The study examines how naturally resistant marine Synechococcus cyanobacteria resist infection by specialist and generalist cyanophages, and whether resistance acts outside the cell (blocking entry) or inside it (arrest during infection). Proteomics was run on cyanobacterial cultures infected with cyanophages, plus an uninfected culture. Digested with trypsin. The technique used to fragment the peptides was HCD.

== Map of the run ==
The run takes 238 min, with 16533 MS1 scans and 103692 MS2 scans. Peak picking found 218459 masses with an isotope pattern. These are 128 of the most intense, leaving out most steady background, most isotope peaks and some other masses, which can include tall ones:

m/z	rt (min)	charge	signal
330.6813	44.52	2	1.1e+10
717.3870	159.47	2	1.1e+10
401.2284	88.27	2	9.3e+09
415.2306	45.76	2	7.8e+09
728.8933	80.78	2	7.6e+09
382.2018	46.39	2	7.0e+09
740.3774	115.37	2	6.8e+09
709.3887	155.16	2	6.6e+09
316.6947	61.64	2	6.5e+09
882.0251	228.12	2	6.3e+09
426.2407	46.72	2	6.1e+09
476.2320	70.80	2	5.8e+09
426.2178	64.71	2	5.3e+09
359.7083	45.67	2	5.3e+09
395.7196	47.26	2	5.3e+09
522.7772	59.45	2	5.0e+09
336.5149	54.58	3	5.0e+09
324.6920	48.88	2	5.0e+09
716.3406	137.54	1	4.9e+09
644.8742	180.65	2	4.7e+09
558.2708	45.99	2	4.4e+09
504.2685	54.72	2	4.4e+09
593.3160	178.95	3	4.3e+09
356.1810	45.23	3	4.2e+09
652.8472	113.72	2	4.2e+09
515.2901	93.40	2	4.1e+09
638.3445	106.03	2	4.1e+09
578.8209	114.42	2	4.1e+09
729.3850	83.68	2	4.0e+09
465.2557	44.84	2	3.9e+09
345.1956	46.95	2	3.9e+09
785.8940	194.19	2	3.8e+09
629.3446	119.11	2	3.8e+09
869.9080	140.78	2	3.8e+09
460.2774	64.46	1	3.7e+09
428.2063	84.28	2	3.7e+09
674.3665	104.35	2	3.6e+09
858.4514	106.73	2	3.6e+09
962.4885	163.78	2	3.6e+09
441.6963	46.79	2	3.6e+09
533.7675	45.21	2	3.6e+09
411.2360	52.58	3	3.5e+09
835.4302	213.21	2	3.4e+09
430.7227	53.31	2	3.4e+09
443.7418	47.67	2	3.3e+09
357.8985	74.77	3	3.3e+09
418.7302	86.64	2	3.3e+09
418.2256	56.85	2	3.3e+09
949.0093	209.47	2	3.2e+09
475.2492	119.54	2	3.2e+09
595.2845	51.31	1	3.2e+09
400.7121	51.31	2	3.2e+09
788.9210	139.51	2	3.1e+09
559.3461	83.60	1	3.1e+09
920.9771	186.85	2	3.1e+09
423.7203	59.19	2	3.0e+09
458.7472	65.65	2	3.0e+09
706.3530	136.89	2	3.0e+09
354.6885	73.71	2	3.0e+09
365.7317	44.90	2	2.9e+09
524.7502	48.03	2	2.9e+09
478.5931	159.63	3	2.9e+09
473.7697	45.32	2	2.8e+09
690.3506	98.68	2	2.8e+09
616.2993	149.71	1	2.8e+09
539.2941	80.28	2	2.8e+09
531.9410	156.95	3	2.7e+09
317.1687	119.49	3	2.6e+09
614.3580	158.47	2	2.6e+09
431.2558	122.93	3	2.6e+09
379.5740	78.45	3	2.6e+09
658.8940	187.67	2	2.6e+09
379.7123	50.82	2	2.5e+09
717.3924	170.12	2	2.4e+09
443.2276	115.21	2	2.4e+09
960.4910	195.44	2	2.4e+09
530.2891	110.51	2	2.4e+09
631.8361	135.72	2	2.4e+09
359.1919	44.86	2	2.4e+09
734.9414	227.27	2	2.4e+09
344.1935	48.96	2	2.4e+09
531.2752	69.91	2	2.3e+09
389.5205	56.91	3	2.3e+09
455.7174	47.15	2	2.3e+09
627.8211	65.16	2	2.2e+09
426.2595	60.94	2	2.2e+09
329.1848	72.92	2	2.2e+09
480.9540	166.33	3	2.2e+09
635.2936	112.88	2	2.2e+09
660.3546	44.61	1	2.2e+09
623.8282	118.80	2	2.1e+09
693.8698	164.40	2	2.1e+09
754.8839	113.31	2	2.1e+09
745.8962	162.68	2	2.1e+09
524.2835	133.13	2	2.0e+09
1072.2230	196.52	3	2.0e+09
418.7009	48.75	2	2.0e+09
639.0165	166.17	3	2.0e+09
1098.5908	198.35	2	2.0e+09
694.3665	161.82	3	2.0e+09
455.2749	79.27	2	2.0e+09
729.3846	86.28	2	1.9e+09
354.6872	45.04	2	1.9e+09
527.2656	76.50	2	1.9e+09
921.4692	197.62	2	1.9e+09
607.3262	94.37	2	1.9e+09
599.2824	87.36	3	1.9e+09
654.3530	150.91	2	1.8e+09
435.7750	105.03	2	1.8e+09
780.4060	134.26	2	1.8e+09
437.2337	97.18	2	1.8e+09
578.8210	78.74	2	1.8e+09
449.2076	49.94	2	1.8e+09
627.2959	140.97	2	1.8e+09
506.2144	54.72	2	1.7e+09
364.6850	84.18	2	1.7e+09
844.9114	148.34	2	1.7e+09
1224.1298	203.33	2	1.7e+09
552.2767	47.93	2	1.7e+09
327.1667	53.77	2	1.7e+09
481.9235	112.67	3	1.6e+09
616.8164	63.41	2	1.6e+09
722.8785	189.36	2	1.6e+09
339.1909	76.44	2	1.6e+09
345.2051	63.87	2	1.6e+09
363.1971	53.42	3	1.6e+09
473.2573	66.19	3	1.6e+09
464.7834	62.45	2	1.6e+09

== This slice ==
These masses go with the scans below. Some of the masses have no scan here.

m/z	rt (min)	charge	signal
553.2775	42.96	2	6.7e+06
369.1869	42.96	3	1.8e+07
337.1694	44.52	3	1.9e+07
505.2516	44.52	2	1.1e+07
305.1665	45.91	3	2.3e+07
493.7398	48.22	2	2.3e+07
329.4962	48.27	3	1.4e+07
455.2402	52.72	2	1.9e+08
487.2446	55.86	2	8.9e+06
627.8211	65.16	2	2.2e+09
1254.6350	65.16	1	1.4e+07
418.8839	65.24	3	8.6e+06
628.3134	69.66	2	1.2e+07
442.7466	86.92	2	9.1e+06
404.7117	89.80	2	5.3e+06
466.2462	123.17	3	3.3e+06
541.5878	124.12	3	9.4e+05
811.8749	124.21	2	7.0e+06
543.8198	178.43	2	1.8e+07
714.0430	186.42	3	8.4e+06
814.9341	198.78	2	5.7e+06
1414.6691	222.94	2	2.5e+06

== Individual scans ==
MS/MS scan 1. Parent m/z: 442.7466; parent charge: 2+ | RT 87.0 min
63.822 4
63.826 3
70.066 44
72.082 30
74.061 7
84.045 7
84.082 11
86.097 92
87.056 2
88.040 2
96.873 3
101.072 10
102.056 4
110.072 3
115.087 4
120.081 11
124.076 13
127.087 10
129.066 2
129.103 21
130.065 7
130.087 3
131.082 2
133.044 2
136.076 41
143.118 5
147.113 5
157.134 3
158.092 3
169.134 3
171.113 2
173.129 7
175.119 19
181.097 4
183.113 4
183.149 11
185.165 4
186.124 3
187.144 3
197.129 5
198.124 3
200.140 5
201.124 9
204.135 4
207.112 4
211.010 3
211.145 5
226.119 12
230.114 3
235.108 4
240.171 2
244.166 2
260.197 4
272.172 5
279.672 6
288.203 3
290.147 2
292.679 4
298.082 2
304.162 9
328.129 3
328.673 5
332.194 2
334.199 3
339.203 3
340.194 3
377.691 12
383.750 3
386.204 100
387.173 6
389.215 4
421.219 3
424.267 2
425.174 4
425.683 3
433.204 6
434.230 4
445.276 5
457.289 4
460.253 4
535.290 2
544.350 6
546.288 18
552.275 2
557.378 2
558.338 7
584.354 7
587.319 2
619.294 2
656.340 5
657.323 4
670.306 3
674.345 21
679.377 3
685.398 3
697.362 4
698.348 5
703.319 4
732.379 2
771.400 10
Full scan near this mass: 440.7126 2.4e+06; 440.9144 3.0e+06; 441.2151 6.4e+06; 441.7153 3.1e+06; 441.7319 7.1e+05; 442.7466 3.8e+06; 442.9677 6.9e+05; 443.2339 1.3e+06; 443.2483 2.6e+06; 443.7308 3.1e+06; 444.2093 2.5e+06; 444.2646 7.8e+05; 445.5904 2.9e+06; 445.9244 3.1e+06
Interpretation: LPQLEER - very high
Peak annotations:
mz,ion
386.20,y6++
86.10,immonium L/I
70.07,immonium P
674.35,y5
175.12,y1
546.29,y4
377.69,y6-NH3++
226.12,internal-PQ
183.15,a2
771.40,y6
101.07,immonium Q
304.16,y2
84.05,immonium E-H2O
433.20,y3
328.67,y5-H2O++
211.15,b2
656.34,y5-H2O
657.32,y5-NH3
434.23,precursor-NH3++
102.06,immonium E
158.09,y1-NH3
339.20,b3
198.12,internal-PQ-CO

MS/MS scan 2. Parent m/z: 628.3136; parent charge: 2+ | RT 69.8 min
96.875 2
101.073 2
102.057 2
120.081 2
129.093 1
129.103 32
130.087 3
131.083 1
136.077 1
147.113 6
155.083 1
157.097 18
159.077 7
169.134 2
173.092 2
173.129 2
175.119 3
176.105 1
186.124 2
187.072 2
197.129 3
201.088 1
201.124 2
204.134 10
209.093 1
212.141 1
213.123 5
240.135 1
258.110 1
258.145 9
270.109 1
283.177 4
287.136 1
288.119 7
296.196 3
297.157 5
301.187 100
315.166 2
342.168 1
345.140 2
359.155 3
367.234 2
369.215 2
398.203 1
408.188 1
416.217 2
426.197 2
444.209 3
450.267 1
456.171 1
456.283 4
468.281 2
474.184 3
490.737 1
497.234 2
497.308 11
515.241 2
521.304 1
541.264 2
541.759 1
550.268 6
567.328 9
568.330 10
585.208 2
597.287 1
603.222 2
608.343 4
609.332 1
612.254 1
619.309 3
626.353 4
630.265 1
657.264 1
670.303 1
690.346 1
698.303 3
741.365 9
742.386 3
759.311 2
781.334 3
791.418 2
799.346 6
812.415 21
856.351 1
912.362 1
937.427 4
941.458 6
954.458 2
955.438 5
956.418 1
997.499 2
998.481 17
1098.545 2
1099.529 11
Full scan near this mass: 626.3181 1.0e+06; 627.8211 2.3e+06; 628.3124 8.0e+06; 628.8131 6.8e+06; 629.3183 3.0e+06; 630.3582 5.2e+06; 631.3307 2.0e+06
Interpretation: GVTGQ[+0.9840]ADEPVPGK - very high
Peak annotations:
mz,ion
301.19,y3
129.10,a2
812.42,y8
157.10,b2
998.48,y10
1099.53,y11
497.31,y5
204.13,y2
258.15,b3
288.12,internal-TGQ[+0.9840]
159.08,internal-TG
147.11,y1
941.46,y9
550.27,y11++
955.44,b10
297.16,b4-H2O
626.35,y6
283.18,y3-H2O
937.43,b10-H2O
608.34,y6-H2O
619.31,precursor-H2O++
130.09,y1-NH3
359.16,internal-TGQ[+0.9840]A
197.13,internal-PV
444.21,b5
187.07,internal-GQ[+0.9840]
416.22,a5
426.20,b5-H2O
541.26,y11-H2O++
759.31,b8
173.09,internal-Q[+0.9840]A-CO
169.13,internal-PV-CO
186.12,y2-H2O
173.13,internal-VT-CO
201.12,internal-VT
315.17,b4
497.23,b6-H2O
240.14,b3-H2O
131.08,internal-TG-CO
541.76,y11-NH3++
155.08,internal-PG
270.11,internal-TGQ[+0.9840]-H2O
201.09,internal-Q[+0.9840]A
258.11,internal-GQ[+0.9840]A
490.74,y10-H2O++

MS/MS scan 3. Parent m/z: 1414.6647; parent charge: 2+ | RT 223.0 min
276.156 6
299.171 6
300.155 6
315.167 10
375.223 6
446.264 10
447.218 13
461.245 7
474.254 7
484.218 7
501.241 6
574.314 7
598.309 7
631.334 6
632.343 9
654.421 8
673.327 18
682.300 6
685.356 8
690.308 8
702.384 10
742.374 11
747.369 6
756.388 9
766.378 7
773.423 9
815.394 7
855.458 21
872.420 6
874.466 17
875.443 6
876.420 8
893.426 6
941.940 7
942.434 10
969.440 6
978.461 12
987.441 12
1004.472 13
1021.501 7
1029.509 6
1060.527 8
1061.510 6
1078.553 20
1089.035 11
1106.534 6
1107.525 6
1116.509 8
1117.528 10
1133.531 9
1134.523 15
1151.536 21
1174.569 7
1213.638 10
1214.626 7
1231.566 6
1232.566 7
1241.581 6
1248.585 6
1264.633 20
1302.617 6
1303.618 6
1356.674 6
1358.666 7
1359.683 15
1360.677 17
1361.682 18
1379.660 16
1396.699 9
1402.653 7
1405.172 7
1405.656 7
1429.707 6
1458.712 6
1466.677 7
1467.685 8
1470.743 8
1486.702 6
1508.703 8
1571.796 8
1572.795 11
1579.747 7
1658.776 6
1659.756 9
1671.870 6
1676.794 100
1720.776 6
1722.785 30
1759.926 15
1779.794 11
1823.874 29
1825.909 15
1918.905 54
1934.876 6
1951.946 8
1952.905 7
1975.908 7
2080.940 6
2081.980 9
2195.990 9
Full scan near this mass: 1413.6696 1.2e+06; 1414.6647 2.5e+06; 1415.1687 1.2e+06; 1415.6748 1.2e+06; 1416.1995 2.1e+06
Interpretation: SLNFGLDEQFPAEDWGFTAQQAVEK with an M+1 precursor - very high
Peak annotations:
mz,ion
1676.79,y15
1823.87,y16
1151.54,b10
1078.55,y10
1264.63,y11
874.47,y8
1379.66,y12
1134.52,b10-NH3
1004.47,b9
987.44,b9-NH3
315.17,b3
446.26,y4
702.38,y6
756.39,y7-NH3
773.42,y7
2195.99,y19
1659.76,y15-NH3
632.34,b6
1133.53,b10-H2O
1060.53,y10-H2O
685.36,y6-NH3
1508.70,y13
876.42,b8
1951.95,y17
574.31,y5
1405.17,precursor-H2O++
1405.66,precursor-NH3++
1232.57,b11-NH3 isotope
1579.75,y14
1231.57,b11-NH3
375.22,y3
1934.88,y17-NH3
1658.78,y15-H2O
1303.62,b12-NH3 isotope
1061.51,y10-NH3
276.16,y2
501.24,b5-H2O
299.17,internal-QAV
300.16,internal-AVE
1302.62,b12-NH3
2080.94,y18
747.37,b7
1248.59,b11

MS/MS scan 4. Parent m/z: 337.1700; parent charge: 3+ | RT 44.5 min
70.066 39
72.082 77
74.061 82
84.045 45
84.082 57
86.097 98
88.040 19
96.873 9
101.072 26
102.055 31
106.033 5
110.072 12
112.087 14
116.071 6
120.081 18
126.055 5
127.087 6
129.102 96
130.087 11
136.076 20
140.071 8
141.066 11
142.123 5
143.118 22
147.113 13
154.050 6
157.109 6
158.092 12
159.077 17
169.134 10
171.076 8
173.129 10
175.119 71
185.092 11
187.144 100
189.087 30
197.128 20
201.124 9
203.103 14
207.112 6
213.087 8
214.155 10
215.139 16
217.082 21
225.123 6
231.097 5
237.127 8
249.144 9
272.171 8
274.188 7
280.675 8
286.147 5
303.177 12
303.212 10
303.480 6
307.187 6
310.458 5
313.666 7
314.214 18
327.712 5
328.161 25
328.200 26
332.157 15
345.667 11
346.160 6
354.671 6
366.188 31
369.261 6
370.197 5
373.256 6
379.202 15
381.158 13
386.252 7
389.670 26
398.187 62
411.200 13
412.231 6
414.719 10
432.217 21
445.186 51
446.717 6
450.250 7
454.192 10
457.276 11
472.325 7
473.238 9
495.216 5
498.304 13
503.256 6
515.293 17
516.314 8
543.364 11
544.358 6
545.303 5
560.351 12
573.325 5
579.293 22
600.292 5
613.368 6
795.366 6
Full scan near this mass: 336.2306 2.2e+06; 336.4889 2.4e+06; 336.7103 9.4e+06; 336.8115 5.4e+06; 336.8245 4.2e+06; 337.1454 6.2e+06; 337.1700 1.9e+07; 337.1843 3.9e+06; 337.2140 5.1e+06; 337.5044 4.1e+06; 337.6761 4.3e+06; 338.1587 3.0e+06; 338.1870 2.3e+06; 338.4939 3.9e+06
Interpretation: TISEEM[+15.9949]KR - very high
Peak annotations:
mz,ion
187.14,a2
86.10,immonium L/I
74.06,a1
175.12,y1
398.19,y6++
84.08,immonium K-NH3
84.05,immonium E-H2O
102.06,immonium E
366.19,y6-CH4SO++
389.67,y6-NH3++
579.29,y4
197.13,b2-H2O
515.29,y4-CH4SO
215.14,b2
112.09,immonium R-NH3
158.09,y1-NH3
345.67,y5-H2O++
303.21,y2
386.25,y3-CH4SO
450.25,y3
354.67,y5++
157.11,y1-H2O
346.16,y5-NH3++
795.37,y6

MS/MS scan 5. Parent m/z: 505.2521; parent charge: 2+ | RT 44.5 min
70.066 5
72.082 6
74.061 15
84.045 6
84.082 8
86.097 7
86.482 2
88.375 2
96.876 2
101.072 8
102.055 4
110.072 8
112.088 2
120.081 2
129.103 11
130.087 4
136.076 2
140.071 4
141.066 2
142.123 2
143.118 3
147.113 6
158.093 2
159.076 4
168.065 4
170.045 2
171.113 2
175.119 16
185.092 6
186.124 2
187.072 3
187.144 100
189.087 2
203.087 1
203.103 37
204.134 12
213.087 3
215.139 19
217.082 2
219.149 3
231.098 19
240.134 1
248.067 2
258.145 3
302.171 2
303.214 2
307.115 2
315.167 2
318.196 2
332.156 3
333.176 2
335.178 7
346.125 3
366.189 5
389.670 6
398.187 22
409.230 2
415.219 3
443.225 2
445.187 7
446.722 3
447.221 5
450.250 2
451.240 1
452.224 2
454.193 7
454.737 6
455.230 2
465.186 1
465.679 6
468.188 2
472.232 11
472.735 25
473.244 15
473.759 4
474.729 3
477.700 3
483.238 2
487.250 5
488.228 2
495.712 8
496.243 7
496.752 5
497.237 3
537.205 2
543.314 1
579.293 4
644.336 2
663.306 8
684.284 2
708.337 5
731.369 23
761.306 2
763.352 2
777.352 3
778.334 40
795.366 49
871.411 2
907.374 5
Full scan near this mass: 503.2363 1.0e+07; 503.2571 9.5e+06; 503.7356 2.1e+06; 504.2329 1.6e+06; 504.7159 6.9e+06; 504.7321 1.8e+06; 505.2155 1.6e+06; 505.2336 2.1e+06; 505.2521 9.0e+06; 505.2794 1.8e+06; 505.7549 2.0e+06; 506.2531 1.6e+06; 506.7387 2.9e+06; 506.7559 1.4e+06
Same neutral mass as scan 4, at another charge and at about the same time. Recurring here: that scan's b2, y1, y2, y3, y4, y6 and y6++.
Interpretation: TISEEM[+15.9949]KR - very high
Peak annotations:
mz,ion
187.14,a2
795.37,y6
778.33,y6-NH3
731.37,y6-CH4SO
398.19,y6++
215.14,b2
175.12,y1
74.06,a1
84.08,immonium K-NH3
86.10,immonium L/I
389.67,y6-NH3++
84.05,immonium E-H2O
366.19,y6-CH4SO++
708.34,y5
579.29,y4
102.06,immonium E
346.13,internal-SEE
777.35,y6-H2O
303.21,y2
189.09,internal-SE-CO
450.25,y3
158.09,y1-NH3
112.09,immonium R-NH3
217.08,internal-SE
302.17,b3
644.34,y5-CH4SO

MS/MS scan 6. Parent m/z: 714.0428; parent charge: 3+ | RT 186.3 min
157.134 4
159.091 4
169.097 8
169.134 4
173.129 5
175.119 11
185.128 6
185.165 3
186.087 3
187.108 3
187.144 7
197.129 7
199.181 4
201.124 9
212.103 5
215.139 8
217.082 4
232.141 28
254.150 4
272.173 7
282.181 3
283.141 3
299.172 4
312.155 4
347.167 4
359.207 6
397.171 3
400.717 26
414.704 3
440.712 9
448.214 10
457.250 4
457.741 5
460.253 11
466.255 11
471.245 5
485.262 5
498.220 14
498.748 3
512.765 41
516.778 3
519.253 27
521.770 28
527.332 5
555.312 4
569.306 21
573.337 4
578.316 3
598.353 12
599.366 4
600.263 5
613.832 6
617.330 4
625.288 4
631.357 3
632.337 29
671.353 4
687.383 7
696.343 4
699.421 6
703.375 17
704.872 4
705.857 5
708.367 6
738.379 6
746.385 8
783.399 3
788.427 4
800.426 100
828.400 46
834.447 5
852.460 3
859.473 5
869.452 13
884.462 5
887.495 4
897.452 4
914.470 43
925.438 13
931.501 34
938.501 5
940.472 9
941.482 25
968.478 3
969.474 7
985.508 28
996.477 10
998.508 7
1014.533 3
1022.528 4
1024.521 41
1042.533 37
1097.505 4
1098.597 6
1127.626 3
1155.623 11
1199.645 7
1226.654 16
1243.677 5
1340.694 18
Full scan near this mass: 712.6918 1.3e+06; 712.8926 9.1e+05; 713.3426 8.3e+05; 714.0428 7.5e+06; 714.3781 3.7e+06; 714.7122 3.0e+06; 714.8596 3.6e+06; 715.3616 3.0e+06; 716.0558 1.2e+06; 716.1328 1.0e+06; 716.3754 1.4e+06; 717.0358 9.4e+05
Interpretation: RAWALDDITLANPALATDGR - very high
Peak annotations:
mz,ion
800.43,y8
828.40,b7
914.47,y9
1024.52,b9-H2O
512.77,b9-H2O++
1042.53,b9
632.34,y6
521.77,b9++
985.51,y10
232.14,y2
519.25,y5
400.72,y8++
941.48,b8
569.31,b10-H2O++
1340.69,b12
703.38,y7
1226.65,b11
598.35,b5
1155.62,b10
175.12,y1
448.21,y4
169.10,internal-PA
746.39,b14-NH3++
215.14,internal-IT
1199.65,y12
187.14,internal-IT-CO
197.13,internal-IT-H2O
708.37,precursor-NH3+++
1098.60,y11
613.83,b11++
185.13,internal-AL
212.10,internal-NP
471.25,b8++
485.26,b4
457.74,y9++
157.13,internal-AL-CO
696.34,b6-NH3
159.09,immonium W
299.17,internal-LAN
347.17,y3
217.08,internal-TD
578.32,b10++
283.14,internal-ANP
282.18,internal-PAL
1127.63,a10
968.48,y10-NH3
186.09,internal-AN
1014.53,a9
783.40,y8-NH3
414.70,b7++

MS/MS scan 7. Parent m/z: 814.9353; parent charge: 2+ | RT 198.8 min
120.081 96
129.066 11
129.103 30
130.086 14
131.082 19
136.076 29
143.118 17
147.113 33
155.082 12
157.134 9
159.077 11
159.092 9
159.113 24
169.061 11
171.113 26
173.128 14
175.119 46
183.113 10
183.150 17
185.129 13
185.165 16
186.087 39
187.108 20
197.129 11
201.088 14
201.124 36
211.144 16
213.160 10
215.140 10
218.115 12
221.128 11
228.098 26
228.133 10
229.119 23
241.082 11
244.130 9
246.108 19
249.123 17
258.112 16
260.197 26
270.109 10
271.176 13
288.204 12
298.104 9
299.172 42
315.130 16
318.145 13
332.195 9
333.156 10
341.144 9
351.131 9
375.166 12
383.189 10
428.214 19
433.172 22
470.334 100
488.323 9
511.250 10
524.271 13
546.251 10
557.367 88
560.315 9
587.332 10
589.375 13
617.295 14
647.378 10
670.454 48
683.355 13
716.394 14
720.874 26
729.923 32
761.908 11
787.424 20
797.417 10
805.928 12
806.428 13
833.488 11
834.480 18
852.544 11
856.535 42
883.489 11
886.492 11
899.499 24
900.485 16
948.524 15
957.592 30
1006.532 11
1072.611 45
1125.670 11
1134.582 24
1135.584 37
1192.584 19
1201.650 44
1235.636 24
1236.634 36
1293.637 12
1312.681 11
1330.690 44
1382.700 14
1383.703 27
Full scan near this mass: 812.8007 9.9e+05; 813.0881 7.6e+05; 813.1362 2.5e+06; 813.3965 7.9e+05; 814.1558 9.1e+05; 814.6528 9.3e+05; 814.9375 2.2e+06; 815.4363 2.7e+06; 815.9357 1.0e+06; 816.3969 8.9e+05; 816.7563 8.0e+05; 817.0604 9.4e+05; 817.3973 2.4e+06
Interpretation: LGQEEDTWLSPLLK - very high
Peak annotations:
mz,ion
470.33,y4
557.37,y5
670.45,y6
1072.61,y9
1330.69,y11
1201.65,y10
299.17,b3
856.54,y7
147.11,y1
129.10,y1-H2O
260.20,y2
720.87,y12-H2O++
171.11,b2
428.21,b4
143.12,a2
315.13,internal-GQE
130.09,y1-NH3
806.43,precursor-H2O++ isotope
271.18,a3
805.93,precursor-H2O++
1312.68,y11-H2O
159.09,immonium W

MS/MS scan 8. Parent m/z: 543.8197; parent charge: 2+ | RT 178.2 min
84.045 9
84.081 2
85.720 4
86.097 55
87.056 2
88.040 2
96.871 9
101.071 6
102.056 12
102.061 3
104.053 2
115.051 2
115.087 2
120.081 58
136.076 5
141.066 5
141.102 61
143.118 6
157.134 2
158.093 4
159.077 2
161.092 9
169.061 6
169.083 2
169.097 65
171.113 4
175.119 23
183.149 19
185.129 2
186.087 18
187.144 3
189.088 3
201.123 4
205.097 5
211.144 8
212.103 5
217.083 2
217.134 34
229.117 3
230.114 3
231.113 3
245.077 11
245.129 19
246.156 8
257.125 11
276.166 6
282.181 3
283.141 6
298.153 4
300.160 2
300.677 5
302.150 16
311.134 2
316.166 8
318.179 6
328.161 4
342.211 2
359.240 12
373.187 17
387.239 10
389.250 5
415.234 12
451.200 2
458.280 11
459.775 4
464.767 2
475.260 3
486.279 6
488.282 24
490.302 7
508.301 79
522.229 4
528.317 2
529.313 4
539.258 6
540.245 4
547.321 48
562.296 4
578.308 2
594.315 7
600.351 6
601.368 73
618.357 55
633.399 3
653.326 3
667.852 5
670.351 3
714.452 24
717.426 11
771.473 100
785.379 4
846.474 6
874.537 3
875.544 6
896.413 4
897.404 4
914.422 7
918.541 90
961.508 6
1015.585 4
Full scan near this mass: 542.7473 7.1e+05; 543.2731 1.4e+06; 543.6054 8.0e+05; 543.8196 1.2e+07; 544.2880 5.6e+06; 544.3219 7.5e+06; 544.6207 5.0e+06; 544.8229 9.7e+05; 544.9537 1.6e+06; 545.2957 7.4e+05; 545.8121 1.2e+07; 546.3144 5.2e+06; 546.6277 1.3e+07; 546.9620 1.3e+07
Interpretation: APFGILEIAR - very high
Peak annotations:
mz,ion
771.47,y7
918.54,y8
508.30,y9++
601.37,y5
169.10,b2
141.10,a2
120.08,immonium F
86.10,immonium L/I
217.13,internal-PF-CO
714.45,y6
488.28,y4
175.12,y1
245.13,internal-PF
373.19,b4
302.15,internal-PFG
359.24,y3
102.06,immonium E
415.23,internal-PFGI
84.05,immonium E-H2O
246.16,y2
316.17,b3
143.12,internal-GI-CO
318.18,internal-FGI
205.10,internal-FG
171.11,internal-GI
459.78,y8++
298.15,b3-H2O
158.09,y1-NH3
157.13,internal-IA-CO
185.13,internal-IA
528.32,internal-PFGIL
342.21,y3-NH3

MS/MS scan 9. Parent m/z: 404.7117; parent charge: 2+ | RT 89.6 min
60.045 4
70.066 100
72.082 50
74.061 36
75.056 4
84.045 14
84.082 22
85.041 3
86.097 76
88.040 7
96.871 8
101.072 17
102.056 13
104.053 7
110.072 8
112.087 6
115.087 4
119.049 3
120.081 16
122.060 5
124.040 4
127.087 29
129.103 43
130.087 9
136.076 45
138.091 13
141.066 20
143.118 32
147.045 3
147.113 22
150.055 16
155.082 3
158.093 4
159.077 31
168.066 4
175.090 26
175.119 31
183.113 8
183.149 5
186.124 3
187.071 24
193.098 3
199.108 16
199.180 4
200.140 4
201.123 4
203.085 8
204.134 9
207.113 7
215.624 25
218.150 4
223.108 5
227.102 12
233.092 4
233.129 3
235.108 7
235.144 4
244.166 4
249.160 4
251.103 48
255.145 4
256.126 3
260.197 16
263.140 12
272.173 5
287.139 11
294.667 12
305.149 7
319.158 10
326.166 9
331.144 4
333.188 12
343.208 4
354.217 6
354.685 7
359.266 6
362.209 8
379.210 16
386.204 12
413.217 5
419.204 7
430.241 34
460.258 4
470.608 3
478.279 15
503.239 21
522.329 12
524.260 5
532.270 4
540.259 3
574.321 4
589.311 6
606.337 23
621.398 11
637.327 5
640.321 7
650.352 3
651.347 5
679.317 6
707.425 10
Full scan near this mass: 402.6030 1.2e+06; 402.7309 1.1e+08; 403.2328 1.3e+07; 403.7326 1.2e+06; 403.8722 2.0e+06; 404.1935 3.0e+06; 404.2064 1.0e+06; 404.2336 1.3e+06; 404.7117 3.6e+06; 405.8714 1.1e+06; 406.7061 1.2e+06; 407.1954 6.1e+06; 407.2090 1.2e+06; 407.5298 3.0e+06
Interpretation: AMQVGFR - high
Peak annotations:
mz,ion
72.08,immonium V
175.12,y1
175.09,a2
606.34,y5
101.07,immonium Q
120.08,immonium F
379.21,y3
478.28,y4
84.05,immonium Q-NH3
203.09,b2
104.05,immonium M
589.31,y5-NH3
112.09,immonium R-NH3
331.14,b3
158.09,y1-NH3

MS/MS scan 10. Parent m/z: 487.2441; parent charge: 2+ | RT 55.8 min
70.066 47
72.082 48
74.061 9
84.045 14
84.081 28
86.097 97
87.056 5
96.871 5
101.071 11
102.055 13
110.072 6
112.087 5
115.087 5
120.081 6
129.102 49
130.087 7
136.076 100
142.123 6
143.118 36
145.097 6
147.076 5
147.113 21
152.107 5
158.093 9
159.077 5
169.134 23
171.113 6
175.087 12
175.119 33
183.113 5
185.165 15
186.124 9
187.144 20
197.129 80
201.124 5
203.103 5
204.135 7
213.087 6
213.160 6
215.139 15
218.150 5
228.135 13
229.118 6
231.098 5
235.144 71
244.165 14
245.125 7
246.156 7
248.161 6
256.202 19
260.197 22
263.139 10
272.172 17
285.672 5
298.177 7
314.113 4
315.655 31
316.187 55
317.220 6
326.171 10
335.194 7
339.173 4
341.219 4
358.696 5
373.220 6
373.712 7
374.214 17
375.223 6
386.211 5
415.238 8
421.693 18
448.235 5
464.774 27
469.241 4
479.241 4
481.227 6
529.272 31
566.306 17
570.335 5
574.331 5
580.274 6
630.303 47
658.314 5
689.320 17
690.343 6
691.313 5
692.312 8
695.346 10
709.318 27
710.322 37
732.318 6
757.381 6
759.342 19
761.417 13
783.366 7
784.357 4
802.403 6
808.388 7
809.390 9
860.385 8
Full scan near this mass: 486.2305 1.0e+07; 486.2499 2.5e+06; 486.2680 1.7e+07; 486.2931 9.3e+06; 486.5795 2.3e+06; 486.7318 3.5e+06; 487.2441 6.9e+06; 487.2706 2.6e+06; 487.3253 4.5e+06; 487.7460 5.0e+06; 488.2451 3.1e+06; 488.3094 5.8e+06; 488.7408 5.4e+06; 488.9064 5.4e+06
Interpretation: LTEPM[+15.9949]NPR - very high
Peak annotations:
mz,ion
86.10,immonium L/I
197.13,b2-H2O
316.19,a3
630.30,y5
70.07,immonium P
175.12,y1
315.66,y5++
187.14,a2
759.34,y6
421.69,y7-H2O++
272.17,y2
566.31,y5-CH4SO
215.14,b2
84.05,immonium E-H2O
102.06,immonium E
326.17,b3-H2O
695.35,y6-CH4SO
74.06,immonium T
158.09,y1-NH3
860.39,y7
87.06,immonium N
386.21,y3
112.09,immonium R-NH3

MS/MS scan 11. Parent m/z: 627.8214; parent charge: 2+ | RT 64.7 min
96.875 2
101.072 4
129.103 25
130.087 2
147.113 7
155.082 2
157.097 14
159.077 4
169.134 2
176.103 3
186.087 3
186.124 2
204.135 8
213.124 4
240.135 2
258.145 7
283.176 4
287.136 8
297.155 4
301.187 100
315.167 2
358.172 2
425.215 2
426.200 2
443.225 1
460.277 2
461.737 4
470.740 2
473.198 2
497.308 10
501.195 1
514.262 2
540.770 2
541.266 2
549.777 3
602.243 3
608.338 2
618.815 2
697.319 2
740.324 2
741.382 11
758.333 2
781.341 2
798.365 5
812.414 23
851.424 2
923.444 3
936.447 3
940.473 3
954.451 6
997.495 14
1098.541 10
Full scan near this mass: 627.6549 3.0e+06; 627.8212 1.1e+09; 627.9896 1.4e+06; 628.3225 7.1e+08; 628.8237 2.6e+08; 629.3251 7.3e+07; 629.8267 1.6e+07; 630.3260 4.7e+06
Relative to scan 2, the neutral mass is about 0.98 Da lighter. Shared peaks include that scan's b2, b3, b4, y1, y2, y3, y5 and y8. Moved by the same mass: scan 2's b5 to 443.23, b8 to 758.33, b10 to 954.45, y9 to 940.47, y10 to 997.50.
Interpretation: GVTGQADEPVPGK - very high
Peak annotations:
mz,ion
301.19,y3
129.10,a2
812.41,y8
157.10,b2
997.50,y10
741.38,y7
497.31,y5
1098.54,y11
204.14,y2
287.14,internal-TGQ
258.15,b3
147.11,y1
954.45,b10
101.07,immonium Q
297.16,b4-H2O
159.08,internal-TG
283.18,y3-H2O
461.74,y9-H2O++
936.45,b10-H2O
940.47,y9
549.78,y11++
186.09,internal-GQ
923.44,y9-NH3
426.20,b5-NH3
541.27,y11-NH3++
608.34,y6-H2O
155.08,internal-PG
758.33,b8
740.32,b8-H2O
470.74,y9++
358.17,internal-TGQA
186.12,y2-H2O
130.09,y1-NH3
315.17,b4
618.82,precursor-H2O++
240.14,b3-H2O
514.26,b6
540.77,y11-H2O++
425.22,b5-H2O
443.23,b5

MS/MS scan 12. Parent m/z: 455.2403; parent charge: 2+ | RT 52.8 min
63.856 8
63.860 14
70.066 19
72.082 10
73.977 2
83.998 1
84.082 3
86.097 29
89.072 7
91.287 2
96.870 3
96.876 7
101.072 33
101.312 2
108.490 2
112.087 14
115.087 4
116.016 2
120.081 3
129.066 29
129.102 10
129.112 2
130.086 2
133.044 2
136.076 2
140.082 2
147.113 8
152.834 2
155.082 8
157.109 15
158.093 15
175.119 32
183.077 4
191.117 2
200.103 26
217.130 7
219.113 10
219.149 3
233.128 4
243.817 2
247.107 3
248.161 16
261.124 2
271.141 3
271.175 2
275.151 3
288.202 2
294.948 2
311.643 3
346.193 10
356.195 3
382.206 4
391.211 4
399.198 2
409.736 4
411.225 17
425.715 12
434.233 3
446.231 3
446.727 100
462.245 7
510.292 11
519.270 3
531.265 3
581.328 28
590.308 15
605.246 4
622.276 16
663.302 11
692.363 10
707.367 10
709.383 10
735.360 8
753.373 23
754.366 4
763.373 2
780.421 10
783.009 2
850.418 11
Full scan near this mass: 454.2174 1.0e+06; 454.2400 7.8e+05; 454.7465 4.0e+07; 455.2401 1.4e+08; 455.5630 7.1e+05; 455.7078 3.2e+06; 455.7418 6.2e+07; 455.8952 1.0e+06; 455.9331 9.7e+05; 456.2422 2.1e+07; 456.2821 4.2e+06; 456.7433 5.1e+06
Interpretation: RYAAC[+57.0215]IR - very high
Peak annotations:
mz,ion
446.73,precursor-NH3++
175.12,y1
86.10,immonium L/I
753.37,y6
622.28,b5
158.09,y1-NH3
157.11,y1-H2O
590.31,y5
112.09,immonium R-NH3
707.37,a6
735.36,b6
462.25,b4
391.21,b3
605.25,b5-NH3
311.64,b5++
519.27,y4
446.23,precursor-H2O++
271.18,y2-NH3
133.04,immonium C(cam)
136.08,immonium Y
288.20,y2
129.11,a1

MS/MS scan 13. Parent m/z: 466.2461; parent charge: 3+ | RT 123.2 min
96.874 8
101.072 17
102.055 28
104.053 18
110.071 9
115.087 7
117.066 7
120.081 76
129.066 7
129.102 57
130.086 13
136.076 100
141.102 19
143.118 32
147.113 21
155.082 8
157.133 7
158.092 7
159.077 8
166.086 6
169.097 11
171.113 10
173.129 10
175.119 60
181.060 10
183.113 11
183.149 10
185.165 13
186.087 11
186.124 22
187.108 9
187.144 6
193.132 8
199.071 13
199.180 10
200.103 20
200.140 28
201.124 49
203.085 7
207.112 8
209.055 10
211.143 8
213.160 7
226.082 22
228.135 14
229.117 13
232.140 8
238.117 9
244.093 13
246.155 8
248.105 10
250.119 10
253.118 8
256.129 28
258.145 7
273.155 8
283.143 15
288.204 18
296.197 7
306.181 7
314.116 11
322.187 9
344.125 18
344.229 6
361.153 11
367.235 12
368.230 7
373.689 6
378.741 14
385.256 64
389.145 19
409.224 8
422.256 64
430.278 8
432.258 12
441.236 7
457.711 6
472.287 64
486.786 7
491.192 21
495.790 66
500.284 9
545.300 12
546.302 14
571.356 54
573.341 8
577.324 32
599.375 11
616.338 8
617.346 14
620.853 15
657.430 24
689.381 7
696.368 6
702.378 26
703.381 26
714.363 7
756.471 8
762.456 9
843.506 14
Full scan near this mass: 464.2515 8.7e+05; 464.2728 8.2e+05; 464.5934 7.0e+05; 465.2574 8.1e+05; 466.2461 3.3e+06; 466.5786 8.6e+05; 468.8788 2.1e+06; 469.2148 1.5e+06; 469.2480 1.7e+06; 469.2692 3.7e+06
Interpretation: ENYFSK[+57.0215]VSPIR - high
Peak annotations:
mz,ion
136.08,immonium Y
120.08,immonium F
495.79,y8++
385.26,y3
422.26,y7++
472.29,y4
175.12,y1
571.36,y5
577.32,y9++
102.06,a1
226.08,b2-H2O
389.15,b3-H2O
288.20,y2
378.74,y6++
843.51,y7
228.14,y4-NH3++
244.09,b2
169.10,internal-VS-H2O
183.15,internal-PI-CO
187.11,internal-VS
193.13,y3++
756.47,y6
211.14,internal-PI
273.16,internal-SK[+57.0215]
158.09,y1-NH3
486.79,y8-H2O++
368.23,y3-NH3

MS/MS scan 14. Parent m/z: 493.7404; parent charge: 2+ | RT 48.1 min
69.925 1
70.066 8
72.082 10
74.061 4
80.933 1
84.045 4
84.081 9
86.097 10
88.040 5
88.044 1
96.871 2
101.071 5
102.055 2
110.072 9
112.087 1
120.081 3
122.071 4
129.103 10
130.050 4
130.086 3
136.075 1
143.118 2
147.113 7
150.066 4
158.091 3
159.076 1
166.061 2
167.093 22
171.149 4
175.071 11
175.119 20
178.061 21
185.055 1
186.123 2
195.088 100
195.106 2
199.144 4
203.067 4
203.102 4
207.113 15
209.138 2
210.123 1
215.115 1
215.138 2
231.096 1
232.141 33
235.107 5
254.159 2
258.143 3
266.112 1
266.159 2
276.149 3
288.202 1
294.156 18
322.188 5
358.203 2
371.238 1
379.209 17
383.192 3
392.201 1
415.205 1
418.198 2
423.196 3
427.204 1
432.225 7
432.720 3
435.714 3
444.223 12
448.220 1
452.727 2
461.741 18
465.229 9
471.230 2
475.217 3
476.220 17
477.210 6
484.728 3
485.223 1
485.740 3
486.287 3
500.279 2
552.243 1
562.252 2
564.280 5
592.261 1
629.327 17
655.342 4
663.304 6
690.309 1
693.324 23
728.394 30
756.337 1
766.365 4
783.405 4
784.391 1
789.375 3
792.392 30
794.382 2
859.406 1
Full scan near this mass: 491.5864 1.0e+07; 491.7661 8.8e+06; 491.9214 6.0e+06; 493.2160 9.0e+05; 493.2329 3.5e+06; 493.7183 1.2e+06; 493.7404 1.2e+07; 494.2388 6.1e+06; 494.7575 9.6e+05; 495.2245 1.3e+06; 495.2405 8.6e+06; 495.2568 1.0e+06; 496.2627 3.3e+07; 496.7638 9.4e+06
Interpretation: GHVEEM[+15.9949]IR - very high
Peak annotations:
mz,ion
195.09,b2
728.39,y6-CH4SO
792.39,y6
693.32,y5
167.09,a2
175.12,y1
294.16,b3
461.74,precursor-CH4SO++
629.33,y5-CH4SO
72.08,immonium V
86.10,immonium L/I
110.07,immonium H
465.23,y7++
564.28,y4
84.05,immonium E-H2O
276.15,b3-H2O
423.20,b4
158.09,y1-NH3
500.28,y4-CH4SO
266.16,a3
102.06,immonium E
288.20,y2
485.22,precursor-NH3++
112.09,immonium R-NH3
371.24,y3-CH4SO
552.24,b5

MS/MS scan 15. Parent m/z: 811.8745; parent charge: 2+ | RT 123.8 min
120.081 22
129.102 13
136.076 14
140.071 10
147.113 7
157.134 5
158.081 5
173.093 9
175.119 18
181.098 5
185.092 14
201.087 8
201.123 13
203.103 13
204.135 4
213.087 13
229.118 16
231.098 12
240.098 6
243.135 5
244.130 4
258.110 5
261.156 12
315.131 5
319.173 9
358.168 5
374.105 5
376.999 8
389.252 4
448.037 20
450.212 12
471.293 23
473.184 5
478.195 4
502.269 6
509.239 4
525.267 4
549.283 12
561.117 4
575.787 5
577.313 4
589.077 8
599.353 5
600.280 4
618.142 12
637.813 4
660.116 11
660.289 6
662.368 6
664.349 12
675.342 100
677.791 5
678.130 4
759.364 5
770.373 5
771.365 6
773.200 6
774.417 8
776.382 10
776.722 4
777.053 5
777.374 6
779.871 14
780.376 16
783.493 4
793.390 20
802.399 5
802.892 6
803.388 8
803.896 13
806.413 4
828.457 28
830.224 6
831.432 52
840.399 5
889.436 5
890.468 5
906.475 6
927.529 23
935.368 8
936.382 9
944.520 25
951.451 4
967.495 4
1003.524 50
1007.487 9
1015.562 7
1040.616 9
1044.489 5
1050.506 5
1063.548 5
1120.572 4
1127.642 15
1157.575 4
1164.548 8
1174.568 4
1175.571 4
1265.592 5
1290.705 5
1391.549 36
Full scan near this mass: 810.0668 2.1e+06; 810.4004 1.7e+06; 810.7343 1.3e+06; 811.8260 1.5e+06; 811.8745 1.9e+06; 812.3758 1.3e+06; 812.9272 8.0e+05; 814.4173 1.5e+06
Interpretation: VEEDM[+15.9949]PIESGMLTR - very high
Peak annotations:
mz,ion
1003.52,y9
793.39,y7
175.12,y1
229.12,b2
201.12,a2
664.35,y6
502.27,y9++
906.48,y8
473.18,b4
1265.59,y11
575.79,y10++
889.44,y8-NH3
577.31,y5
389.25,y3

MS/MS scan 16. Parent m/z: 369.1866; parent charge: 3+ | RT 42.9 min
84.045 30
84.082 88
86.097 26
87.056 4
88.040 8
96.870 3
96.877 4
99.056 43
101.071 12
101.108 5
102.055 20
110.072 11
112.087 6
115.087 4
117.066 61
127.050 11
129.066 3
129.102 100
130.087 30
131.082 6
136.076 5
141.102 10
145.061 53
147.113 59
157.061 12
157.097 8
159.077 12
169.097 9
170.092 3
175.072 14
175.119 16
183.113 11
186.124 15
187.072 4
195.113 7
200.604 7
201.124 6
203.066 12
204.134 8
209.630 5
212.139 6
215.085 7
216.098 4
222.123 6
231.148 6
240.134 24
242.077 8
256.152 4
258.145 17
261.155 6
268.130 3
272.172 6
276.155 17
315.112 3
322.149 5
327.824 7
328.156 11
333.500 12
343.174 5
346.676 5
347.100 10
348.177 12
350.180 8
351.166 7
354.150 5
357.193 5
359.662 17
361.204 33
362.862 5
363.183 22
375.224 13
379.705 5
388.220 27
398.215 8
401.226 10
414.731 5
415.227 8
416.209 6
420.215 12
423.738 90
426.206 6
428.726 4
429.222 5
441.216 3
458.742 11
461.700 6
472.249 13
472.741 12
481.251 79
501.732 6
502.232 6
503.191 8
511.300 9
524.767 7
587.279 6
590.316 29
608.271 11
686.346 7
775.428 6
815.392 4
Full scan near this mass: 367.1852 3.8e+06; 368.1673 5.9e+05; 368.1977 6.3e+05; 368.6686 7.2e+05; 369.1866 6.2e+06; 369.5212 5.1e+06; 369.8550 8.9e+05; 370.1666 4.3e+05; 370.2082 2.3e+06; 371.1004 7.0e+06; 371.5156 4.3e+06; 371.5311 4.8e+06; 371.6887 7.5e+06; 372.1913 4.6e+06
Interpretation: GSDAK[+57.0215]SQVEK - high
Peak annotations:
mz,ion
129.10,y1-H2O
423.74,y7++
84.08,immonium K-NH3
481.25,y8++
117.07,a2
147.11,y1
145.06,b2
130.09,y1-NH3
84.05,immonium E-H2O
590.32,y5
388.22,y6++
363.18,precursor-H2O+++
102.06,immonium E
258.15,y2-H2O
276.16,y2
472.25,y8-H2O++
375.22,y3
101.07,immonium Q
472.74,y8-NH3++
127.05,b2-H2O
415.23,y7-NH3++
242.08,b3-H2O
88.04,immonium D
350.18,y9+++
524.77,y9++
775.43,y6
379.71,y6-NH3++
101.11,immonium K
414.73,y7-H2O++

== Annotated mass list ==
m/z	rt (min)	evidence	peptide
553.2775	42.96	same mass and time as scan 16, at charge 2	GSDAK[+57.0215]SQVEK
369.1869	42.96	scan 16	GSDAK[+57.0215]SQVEK
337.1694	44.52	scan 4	TISEEM[+15.9949]KR
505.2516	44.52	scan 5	TISEEM[+15.9949]KR
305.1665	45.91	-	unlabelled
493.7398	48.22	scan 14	GHVEEM[+15.9949]IR
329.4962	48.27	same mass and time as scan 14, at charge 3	GHVEEM[+15.9949]IR
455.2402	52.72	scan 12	RYAAC[+57.0215]IR
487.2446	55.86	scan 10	LTEPM[+15.9949]NPR
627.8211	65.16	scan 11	GVTGQADEPVPGK
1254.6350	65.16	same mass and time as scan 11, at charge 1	GVTGQADEPVPGK
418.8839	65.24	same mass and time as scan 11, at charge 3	GVTGQADEPVPGK
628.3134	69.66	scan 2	GVTGQ[+0.9840]ADEPVPGK
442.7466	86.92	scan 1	LPQLEER
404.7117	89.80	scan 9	AMQVGFR
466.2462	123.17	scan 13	ENYFSK[+57.0215]VSPIR
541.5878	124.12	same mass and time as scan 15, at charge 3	VEEDM[+15.9949]PIESGMLTR
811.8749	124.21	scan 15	VEEDM[+15.9949]PIESGMLTR
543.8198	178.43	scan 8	APFGILEIAR
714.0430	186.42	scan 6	RAWALDDITLANPALATDGR
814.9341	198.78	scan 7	LGQEEDTWLSPLLK
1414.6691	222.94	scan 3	SLNFGLDEQFPAEDWGFTAQQAVEK with an M+1 precursor